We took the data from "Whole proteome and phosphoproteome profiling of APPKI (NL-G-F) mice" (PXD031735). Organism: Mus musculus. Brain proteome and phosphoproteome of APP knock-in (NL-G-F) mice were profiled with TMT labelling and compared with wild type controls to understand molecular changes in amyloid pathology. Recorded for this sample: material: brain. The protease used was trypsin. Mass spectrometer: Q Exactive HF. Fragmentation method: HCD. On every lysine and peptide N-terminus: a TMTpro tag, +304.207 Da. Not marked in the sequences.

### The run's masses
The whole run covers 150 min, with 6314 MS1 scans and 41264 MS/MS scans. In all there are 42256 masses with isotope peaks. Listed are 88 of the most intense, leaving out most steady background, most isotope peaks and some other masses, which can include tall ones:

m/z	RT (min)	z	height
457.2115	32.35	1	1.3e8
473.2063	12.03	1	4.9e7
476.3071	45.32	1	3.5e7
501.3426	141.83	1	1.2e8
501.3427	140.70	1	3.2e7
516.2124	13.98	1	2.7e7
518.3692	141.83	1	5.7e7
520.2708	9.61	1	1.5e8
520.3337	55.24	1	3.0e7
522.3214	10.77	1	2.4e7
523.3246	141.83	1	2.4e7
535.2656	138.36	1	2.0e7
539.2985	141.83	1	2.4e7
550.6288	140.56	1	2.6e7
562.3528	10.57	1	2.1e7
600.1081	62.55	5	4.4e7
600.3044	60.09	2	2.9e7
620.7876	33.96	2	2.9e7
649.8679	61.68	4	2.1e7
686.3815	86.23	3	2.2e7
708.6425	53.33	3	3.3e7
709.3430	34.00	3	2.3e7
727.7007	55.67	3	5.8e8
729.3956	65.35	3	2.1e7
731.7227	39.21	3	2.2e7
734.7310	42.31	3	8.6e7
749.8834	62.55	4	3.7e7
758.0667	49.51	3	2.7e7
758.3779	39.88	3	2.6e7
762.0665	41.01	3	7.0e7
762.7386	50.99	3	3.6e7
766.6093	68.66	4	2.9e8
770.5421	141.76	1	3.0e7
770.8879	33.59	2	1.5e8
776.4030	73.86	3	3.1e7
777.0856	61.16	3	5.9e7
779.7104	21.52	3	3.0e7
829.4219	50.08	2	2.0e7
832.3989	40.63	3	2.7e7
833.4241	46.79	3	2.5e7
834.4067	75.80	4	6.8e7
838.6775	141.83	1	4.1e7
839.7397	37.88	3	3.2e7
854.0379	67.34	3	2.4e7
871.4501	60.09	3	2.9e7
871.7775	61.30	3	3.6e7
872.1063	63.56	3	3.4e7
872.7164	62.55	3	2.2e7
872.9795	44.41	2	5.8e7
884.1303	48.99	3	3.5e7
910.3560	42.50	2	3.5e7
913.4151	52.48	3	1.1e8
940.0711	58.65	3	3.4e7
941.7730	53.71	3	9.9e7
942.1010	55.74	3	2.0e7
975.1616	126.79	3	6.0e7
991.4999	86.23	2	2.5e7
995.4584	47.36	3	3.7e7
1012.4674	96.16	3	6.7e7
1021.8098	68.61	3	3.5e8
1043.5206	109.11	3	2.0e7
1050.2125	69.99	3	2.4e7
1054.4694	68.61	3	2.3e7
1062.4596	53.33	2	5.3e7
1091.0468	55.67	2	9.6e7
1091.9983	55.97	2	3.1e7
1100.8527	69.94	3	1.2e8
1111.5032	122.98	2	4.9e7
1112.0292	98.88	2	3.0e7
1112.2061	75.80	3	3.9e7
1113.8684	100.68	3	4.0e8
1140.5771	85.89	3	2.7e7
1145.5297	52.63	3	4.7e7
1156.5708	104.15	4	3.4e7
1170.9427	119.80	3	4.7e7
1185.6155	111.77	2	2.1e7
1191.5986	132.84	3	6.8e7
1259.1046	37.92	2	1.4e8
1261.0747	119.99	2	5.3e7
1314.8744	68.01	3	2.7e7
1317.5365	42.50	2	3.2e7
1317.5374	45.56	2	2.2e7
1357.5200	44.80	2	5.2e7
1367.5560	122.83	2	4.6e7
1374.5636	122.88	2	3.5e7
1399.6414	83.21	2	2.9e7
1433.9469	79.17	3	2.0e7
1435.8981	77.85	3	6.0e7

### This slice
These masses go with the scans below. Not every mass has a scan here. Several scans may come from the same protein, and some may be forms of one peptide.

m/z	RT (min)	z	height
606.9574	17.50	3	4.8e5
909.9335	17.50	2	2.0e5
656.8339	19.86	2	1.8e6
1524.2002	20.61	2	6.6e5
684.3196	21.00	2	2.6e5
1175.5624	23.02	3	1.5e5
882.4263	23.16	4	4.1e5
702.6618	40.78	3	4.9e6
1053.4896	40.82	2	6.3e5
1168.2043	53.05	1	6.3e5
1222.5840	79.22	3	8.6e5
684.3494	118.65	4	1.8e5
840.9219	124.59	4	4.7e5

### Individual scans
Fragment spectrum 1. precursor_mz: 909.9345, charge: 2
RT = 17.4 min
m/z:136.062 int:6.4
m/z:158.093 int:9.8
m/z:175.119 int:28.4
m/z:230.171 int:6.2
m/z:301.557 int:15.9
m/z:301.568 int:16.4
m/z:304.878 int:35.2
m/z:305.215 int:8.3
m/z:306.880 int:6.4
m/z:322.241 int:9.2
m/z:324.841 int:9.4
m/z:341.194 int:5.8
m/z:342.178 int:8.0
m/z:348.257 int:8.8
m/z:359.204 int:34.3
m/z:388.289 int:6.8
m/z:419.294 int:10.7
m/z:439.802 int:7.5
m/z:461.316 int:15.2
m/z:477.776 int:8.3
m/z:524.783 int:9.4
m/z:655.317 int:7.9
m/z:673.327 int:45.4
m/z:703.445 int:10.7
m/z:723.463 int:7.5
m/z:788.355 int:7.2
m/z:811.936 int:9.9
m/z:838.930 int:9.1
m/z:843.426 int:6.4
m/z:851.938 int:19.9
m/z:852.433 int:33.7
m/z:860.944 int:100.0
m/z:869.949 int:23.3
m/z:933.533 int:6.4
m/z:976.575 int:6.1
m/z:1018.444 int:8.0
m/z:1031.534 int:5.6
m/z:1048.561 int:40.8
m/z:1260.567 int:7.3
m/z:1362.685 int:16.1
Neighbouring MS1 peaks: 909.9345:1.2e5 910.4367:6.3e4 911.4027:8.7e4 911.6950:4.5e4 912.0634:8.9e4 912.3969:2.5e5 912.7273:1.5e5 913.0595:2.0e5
Assignments: [(175.119, "y1"), (359.204, "y3"), (461.316, "b1"), (703.445, "b3"), (933.533, "b5"), (1048.561, "b6"), (524.783, "b6(2+)"), (158.093, "y1-NH3"), (341.194, "y3-H2O"), (342.178, "y3-NH3"), (673.327, "y7-H3PO4"), (788.355, "y8-H3PO4"), (1018.444, "y10-H3PO4"), (1260.567, "y12-H3PO4"), (1031.534, "b6-NH3"), (1362.685, "b10-H3PO4"), (860.944, "prec-H3PO4(2+)"), (305.215, "tag ion")]
Best candidate: RLETEDTSGS(ph)PSR
ID confidence: 85%
Other contenders: RLETEDTS(ph)GSPSR, probability 10%

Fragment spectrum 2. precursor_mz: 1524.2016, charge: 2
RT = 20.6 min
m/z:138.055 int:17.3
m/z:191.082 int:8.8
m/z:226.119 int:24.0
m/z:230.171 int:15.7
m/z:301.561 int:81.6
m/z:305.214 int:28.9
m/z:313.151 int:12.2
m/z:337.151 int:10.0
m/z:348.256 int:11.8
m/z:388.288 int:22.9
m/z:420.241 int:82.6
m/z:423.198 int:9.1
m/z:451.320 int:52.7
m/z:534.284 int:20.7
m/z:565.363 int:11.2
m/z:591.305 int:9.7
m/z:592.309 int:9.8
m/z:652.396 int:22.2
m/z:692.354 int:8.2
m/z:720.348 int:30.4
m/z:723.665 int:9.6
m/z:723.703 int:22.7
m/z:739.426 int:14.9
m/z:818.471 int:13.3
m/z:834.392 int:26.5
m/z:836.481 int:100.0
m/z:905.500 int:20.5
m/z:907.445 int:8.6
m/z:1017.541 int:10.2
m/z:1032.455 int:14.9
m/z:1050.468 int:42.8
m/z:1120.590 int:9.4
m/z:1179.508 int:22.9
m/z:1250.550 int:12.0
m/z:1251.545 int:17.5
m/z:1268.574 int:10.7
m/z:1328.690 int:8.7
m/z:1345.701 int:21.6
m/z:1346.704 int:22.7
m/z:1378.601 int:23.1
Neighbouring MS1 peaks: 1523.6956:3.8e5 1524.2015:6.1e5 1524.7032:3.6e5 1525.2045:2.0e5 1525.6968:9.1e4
Assignments: [(451.320, "y1"), (565.363, "y2"), (652.396, "y3"), (739.426, "y4"), (836.481, "y5"), (420.241, "b1"), (534.284, "b3"), (591.305, "b4"), (720.348, "b5"), (834.392, "b6"), (1050.468, "b8"), (1179.508, "b9"), (1250.550, "b10"), (1378.601, "b11"), (818.471, "y5-H2O"), (905.500, "y6-H3PO4"), (1120.590, "y8-H3PO4"), (1345.701, "y10-H3PO4"), (1032.455, "b8-H2O"), (692.354, "a5"), (226.119, "int. QP"), (313.151, "int. PQS"), (305.214, "tag ion"), (592.309, "b4+i"), (1251.545, "b10+i"), (1346.704, "y10-H3PO4+i")]
Best candidate: DGGGENTDEAQPQPQSQS(ph)PSSNK via the M+1 peak
ID confidence: 98%
Other contenders: none close

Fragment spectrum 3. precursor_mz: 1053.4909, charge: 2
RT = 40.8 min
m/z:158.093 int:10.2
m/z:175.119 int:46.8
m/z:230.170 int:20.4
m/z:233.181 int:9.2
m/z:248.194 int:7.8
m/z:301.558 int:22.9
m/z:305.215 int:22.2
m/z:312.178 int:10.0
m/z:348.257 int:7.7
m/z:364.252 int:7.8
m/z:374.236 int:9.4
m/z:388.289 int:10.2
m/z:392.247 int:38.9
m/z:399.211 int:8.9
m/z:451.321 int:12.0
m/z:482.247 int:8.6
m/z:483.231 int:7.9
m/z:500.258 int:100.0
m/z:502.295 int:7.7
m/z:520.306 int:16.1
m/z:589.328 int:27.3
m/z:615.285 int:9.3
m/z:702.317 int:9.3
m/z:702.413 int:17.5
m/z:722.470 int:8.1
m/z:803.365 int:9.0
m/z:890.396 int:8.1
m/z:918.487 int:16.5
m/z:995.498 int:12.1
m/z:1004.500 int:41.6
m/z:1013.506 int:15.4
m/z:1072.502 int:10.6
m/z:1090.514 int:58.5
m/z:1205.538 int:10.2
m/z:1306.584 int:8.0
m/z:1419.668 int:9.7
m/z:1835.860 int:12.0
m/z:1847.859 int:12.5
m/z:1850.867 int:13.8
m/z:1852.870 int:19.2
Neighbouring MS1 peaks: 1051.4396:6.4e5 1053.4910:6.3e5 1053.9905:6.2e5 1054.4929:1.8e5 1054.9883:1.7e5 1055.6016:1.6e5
Assignments: [(175.119, "y1"), (312.178, "y2"), (399.211, "y3"), (500.258, "y4"), (615.285, "y5"), (702.317, "y6"), (803.365, "y7"), (890.396, "y8"), (1090.514, "y10"), (1205.538, "y11"), (392.247, "b1"), (520.306, "b2"), (158.093, "y1-NH3"), (482.247, "y4-H2O"), (483.231, "y4-NH3"), (1072.502, "y10-H2O"), (502.295, "b2-H2O"), (589.328, "b3-H2O"), (702.413, "b4-H2O"), (918.487, "b6-H3PO4"), (364.252, "a1"), (1004.500, "prec-H3PO4(2+)"), (305.215, "tag ion")]
Best candidate: SQSLT(ph)N(deam)SLSTSDTSHR
ID confidence: 90%
Other contenders: none close

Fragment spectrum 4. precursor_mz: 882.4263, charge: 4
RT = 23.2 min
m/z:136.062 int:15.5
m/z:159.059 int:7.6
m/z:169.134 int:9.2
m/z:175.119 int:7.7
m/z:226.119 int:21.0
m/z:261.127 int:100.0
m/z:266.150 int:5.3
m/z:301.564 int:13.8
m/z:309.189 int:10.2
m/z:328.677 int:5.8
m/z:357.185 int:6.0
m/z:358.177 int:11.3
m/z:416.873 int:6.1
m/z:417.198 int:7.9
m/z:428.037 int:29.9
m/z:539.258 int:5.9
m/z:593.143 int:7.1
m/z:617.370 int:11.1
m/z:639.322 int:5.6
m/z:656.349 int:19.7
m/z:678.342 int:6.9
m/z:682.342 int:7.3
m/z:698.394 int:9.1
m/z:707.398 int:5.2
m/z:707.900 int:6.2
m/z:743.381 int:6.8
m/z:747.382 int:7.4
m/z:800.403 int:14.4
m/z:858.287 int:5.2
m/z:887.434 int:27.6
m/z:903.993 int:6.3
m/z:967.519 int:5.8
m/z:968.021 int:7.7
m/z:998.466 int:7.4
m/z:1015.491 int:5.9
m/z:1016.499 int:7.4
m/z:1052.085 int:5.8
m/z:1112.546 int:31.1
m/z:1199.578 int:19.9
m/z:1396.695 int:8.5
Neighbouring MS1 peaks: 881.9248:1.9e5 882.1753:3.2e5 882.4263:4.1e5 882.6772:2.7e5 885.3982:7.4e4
Assignments: [(175.119, "y1"), (656.349, "y5"), (328.677, "y5(2+)"), (743.381, "y6"), (800.403, "y7"), (887.434, "y8"), (1015.491, "y9"), (1112.546, "y10"), (1199.578, "y11"), (358.177, "b3(2+)"), (639.322, "y5-NH3"), (998.466, "y9-NH3"), (617.370, "b3-H3PO4"), (309.189, "b3-H3PO4(2+)"), (747.382, "b10-H3PO4(2+)"), (1016.499, "b15-H3PO4(2+)"), (539.258, "int. PQGQQ")]
Best candidate: SRS(ph)PSQQRLS(ph)PQGQQPVSPQSGSPQQQR via the M+2 peak
ID confidence: 45%
Other contenders: SRS(ph)PS(ph)QQRLSPQGQQPVSPQSGSPQQQR via the M+2 peak, probability 20%; S(ph)RSPSQQRLS(ph)PQGQQPVSPQSGSPQQQR via the M+2 peak, probability 15%; S(ph)RSPS(ph)QQRLSPQGQQPVSPQSGSPQQQR via the M+2 peak, probability 5%

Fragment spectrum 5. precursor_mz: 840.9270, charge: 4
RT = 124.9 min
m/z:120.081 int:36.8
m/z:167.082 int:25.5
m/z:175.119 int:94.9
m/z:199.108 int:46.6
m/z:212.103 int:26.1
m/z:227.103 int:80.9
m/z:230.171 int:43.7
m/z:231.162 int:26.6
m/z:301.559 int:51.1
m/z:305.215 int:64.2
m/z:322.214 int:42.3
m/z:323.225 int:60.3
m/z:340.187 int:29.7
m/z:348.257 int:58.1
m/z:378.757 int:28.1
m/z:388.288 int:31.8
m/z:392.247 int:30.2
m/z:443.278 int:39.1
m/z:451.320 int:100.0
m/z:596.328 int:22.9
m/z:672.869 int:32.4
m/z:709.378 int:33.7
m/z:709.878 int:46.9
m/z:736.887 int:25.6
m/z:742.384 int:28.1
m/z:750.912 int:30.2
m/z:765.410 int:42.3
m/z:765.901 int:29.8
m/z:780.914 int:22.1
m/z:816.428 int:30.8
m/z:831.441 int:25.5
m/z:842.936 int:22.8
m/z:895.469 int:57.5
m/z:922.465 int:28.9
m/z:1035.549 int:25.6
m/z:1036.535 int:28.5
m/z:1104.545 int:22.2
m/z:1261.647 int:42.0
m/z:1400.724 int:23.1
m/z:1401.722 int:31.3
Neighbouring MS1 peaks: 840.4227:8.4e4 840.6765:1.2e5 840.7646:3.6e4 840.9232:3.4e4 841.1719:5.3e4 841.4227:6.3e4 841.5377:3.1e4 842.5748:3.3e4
Assignments: [(175.119, "y1"), (596.328, "y10(2+)"), (709.378, "y12(2+)"), (231.162, "b1(2+)"), (1400.724, "y12-NH3"), (322.214, "b3-H3PO4(2+)"), (378.757, "b4-H3PO4(2+)"), (443.278, "b5-H3PO4(2+)"), (736.887, "b11-H3PO4(2+)"), (765.410, "b12-H3PO4(2+)"), (922.465, "b16-H3PO4(2+)"), (340.187, "int. PEL"), (120.081, "Imm-F"), (305.215, "tag ion"), (709.878, "y12(2+)+i"), (1401.722, "y12-NH3+i")]
Best candidate: RLS(ph)LESEGANEGATAAPELSALEEAFRR via the M+2 peak
ID confidence: 90%
Other contenders: none close

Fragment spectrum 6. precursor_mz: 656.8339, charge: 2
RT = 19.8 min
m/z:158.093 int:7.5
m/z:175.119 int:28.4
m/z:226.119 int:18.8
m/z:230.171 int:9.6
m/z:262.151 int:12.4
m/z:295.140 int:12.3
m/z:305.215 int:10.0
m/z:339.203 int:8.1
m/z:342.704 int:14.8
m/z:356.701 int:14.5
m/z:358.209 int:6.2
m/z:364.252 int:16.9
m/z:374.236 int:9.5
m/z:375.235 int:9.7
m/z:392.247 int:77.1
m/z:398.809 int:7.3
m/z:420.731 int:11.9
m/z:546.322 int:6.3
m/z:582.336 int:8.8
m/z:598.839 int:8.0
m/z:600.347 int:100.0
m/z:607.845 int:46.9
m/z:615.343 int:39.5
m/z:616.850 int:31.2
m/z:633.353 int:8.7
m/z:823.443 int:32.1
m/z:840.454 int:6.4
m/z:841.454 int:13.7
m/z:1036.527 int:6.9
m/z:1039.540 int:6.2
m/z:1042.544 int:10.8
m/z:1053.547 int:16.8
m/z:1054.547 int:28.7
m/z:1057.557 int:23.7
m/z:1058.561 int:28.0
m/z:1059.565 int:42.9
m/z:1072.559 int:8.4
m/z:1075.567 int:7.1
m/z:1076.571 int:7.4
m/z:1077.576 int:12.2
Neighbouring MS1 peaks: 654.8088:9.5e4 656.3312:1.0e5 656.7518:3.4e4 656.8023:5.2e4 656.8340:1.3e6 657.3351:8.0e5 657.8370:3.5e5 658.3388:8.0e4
Assignments: [(175.119, "y1"), (262.151, "y2"), (375.235, "y3"), (600.347, "y5"), (392.247, "b1"), (546.322, "b3"), (158.093, "y1-NH3"), (358.209, "y3-NH3"), (582.336, "y5-H2O"), (823.443, "y8-H3PO4"), (615.343, "b4-H3PO4"), (840.454, "b6-H3PO4"), (364.252, "a1"), (607.845, "prec-H3PO4(2+)"), (226.119, "int. PQ"), (339.203, "int. PQL"), (305.215, "tag ion")]
Best candidate: SPGS(ph)PQLSR
ID confidence: 99%
Other contenders: none close

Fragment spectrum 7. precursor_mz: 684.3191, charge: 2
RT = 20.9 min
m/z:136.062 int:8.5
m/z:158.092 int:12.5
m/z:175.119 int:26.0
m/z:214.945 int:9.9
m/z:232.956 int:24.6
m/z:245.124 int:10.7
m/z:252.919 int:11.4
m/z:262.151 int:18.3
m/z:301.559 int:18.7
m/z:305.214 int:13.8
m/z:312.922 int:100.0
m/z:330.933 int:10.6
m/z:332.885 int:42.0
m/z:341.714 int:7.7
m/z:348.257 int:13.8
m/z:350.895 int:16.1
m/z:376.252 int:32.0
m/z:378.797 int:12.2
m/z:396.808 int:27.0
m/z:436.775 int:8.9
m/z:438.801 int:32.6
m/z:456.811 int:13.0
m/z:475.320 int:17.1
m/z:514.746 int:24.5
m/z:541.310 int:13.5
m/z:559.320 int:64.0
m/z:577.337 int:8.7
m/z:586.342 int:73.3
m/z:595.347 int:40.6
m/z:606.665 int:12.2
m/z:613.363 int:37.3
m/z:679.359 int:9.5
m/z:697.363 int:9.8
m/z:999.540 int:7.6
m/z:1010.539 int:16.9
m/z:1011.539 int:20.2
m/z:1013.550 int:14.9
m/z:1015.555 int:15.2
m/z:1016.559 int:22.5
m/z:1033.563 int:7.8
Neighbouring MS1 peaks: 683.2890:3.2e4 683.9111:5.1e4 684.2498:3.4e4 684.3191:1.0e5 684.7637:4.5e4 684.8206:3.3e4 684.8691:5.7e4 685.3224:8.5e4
Assignments: [(175.119, "y1"), (262.151, "y2"), (559.320, "y5"), (376.252, "b1"), (475.320, "b2"), (158.092, "y1-NH3"), (245.124, "y2-NH3"), (541.310, "y5-H2O"), (348.257, "a1"), (305.214, "tag ion")]
Best candidate: AVS(ph)S(ph)PTVSR
ID confidence: 98%
Other contenders: none close

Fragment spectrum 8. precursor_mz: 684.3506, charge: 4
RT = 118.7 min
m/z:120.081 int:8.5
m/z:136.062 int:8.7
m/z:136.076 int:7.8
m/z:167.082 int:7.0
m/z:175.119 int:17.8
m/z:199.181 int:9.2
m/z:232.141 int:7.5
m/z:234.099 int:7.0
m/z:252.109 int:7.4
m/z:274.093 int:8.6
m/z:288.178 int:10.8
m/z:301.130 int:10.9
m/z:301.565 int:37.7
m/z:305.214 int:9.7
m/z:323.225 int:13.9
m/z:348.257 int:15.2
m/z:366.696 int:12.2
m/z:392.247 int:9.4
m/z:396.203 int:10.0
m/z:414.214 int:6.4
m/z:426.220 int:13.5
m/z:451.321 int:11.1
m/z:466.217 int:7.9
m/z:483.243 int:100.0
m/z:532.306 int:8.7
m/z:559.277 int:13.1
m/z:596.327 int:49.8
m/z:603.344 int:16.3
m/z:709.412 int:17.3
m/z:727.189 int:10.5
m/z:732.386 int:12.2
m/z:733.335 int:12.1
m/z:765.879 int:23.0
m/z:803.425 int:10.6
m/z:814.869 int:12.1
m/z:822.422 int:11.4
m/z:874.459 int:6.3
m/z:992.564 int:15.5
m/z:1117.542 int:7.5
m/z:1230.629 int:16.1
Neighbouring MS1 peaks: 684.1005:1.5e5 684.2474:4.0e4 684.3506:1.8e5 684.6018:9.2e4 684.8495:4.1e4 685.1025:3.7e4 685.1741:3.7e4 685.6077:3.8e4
Assignments: [(175.119, "y1"), (232.141, "y2"), (426.220, "y4"), (483.243, "y5"), (596.327, "y6"), (709.412, "y7"), (992.564, "y10"), (392.247, "b1"), (733.335, "b11(2+)"), (814.869, "b12(2+)"), (466.217, "y5-NH3"), (532.306, "b3-H3PO4"), (603.344, "b4-H3PO4"), (732.386, "b5-H3PO4"), (803.425, "b6-H3PO4"), (874.459, "b7-H3PO4"), (1117.542, "b9-H3PO4"), (1230.629, "b10-H3PO4"), (765.879, "b12-H3PO4(2+)"), (822.422, "b13-H3PO4(2+)"), (252.109, "int. GGH"), (301.130, "int. HY"), (414.214, "int. IHY"), (136.076, "Imm-Y"), (305.214, "tag ion")]
Best candidate: SAS(ph)AEAANEIHYIPSVLIGGHGR via the M+1 peak
ID confidence: 90%
Other contenders: S(ph)ASAEAANEIHYIPSVLIGGHGR via the M+1 peak, probability 10%

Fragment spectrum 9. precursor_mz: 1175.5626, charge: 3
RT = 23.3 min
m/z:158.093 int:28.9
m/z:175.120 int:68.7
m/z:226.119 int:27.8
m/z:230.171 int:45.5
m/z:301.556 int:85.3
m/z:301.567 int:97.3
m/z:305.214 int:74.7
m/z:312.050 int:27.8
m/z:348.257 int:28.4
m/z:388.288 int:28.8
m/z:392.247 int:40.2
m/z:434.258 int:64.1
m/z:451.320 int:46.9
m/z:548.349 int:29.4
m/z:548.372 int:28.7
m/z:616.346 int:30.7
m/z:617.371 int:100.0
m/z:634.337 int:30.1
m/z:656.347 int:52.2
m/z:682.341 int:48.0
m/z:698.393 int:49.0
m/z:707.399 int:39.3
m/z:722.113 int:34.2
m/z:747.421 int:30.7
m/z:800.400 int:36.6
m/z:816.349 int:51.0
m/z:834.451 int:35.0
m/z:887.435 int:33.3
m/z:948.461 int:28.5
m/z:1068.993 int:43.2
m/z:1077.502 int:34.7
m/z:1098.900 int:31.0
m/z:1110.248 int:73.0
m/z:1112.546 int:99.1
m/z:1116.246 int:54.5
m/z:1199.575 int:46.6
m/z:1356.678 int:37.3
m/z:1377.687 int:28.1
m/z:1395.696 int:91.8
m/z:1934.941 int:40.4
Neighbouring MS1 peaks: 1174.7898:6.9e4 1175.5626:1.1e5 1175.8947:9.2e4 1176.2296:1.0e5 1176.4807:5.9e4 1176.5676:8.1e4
Assignments: [(175.120, "y1"), (656.347, "y5"), (800.400, "y7"), (887.435, "y8"), (1112.546, "y10"), (392.247, "b1"), (548.349, "b2"), (616.346, "b8(2+)"), (158.093, "y1-NH3"), (1377.687, "y13-H3PO4"), (617.371, "b3-H2O"), (707.399, "b10-H3PO4(2+)"), (305.214, "tag ion")]
Best candidate: SRSPSQQRLS(ph)PQGQQPVS(ph)PQSGSPQQQR
ID confidence: 70%
Other contenders: SRS(ph)PSQQRLSPQGQQPVS(ph)PQSGSPQQQR, probability 15%

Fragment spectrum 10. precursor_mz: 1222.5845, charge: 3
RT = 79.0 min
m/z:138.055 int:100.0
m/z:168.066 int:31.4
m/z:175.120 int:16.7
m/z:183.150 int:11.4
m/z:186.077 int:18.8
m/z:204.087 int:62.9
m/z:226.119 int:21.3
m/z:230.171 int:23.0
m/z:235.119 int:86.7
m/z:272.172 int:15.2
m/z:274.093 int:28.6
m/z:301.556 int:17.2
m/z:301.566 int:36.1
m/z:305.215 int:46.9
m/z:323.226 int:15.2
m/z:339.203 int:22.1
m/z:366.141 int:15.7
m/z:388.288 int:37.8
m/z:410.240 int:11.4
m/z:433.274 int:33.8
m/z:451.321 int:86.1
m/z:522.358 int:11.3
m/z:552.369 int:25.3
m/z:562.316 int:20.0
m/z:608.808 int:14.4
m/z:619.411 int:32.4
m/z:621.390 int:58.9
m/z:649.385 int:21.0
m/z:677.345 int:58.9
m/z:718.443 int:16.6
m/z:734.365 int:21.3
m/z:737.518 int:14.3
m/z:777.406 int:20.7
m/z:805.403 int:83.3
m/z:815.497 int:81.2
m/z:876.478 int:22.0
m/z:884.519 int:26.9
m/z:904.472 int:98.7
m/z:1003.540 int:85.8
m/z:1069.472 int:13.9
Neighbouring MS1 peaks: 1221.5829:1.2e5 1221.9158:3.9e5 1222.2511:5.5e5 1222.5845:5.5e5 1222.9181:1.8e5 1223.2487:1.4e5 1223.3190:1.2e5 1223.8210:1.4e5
Assignments: no assignments
Best candidate: no peptide assigned

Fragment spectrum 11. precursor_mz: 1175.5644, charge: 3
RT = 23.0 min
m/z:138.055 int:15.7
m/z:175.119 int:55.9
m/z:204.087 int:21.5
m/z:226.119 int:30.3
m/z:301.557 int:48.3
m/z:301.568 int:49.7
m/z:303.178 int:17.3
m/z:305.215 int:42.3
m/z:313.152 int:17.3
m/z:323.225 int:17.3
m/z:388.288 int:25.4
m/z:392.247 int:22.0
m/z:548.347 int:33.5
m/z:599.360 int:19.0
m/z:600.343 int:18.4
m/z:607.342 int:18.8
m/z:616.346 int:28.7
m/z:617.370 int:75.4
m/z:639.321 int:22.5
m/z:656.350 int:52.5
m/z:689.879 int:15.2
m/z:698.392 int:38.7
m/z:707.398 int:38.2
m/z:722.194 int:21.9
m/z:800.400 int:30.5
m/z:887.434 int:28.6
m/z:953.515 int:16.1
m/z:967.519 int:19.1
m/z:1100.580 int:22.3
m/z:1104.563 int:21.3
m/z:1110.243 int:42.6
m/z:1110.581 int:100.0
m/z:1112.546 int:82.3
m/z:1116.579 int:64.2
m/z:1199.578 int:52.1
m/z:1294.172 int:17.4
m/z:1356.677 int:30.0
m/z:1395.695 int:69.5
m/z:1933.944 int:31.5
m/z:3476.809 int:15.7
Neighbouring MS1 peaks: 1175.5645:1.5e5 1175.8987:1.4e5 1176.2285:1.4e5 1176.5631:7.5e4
Assignments: [(175.119, "y1"), (303.178, "y2"), (656.350, "y5"), (800.400, "y7"), (887.434, "y8"), (1112.546, "y10"), (1199.578, "y11"), (1395.695, "y13"), (1933.944, "y18"), (392.247, "b1"), (548.347, "b2"), (639.321, "y5-NH3"), (1356.677, "y25-H3PO4(2+)"), (617.370, "b3-H3PO4"), (607.342, "b8-H3PO4(2+)"), (226.119, "int. PQ"), (313.152, "int. PSQ"), (305.215, "tag ion")]
Best candidate: SRS(ph)PSQQRLS(ph)PQGQQPVSPQSGSPQQQR
ID confidence: 80%
Other contenders: none close

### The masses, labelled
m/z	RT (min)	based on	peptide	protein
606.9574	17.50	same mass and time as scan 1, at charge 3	RLETEDTSGS(ph)PSR (site uncertain)	Lmnb2
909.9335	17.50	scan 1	RLETEDTSGS(ph)PSR (site uncertain)	Lmnb2
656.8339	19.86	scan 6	SPGS(ph)PQLSR	Syn3
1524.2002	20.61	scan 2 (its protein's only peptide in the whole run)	DGGGENTDEAQPQPQSQS(ph)PSSNK via the M+1 peak	Ppp2r5d (rests on one peptide)
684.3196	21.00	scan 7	AVS(ph)S(ph)PTVSR	Tppp
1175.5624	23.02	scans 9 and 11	SRS(ph)PSQQRLS(ph)PQGQQPVSPQSGSPQQQR (uncertain)	Syn3, if the peptide is right
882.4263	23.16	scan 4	SRS(ph)PSQQRLS(ph)PQGQQPVSPQSGSPQQQR via the M+2 peak (site uncertain)	Syn3
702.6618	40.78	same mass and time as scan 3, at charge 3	SQSLT(ph)N(deam)SLSTSDTSHR	Syn3
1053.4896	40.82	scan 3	SQSLT(ph)N(deam)SLSTSDTSHR	Syn3
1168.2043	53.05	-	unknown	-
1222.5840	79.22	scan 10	unknown	-
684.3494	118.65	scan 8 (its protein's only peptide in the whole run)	SAS(ph)AEAANEIHYIPSVLIGGHGR via the M+1 peak (site uncertain)	Astn1 (rests on one peptide)
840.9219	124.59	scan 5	RLS(ph)LESEGANEGATAAPELSALEEAFRR via the M+2 peak	Tppp

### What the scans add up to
- Scans 3, 4, 6 and 9: 3 peptides of Synapsin-3 (Syn3, Q8JZP2). These scans cover residues 452-488 and 538-553 of its 579 residues. Scan 11 may belong here too.
- Scans 5 and 7: 2 peptides of Tubulin polymerization-promoting protein (Tppp, Q7TQD2). These scans cover residues 29-56 and 156-164 of its 218 residues.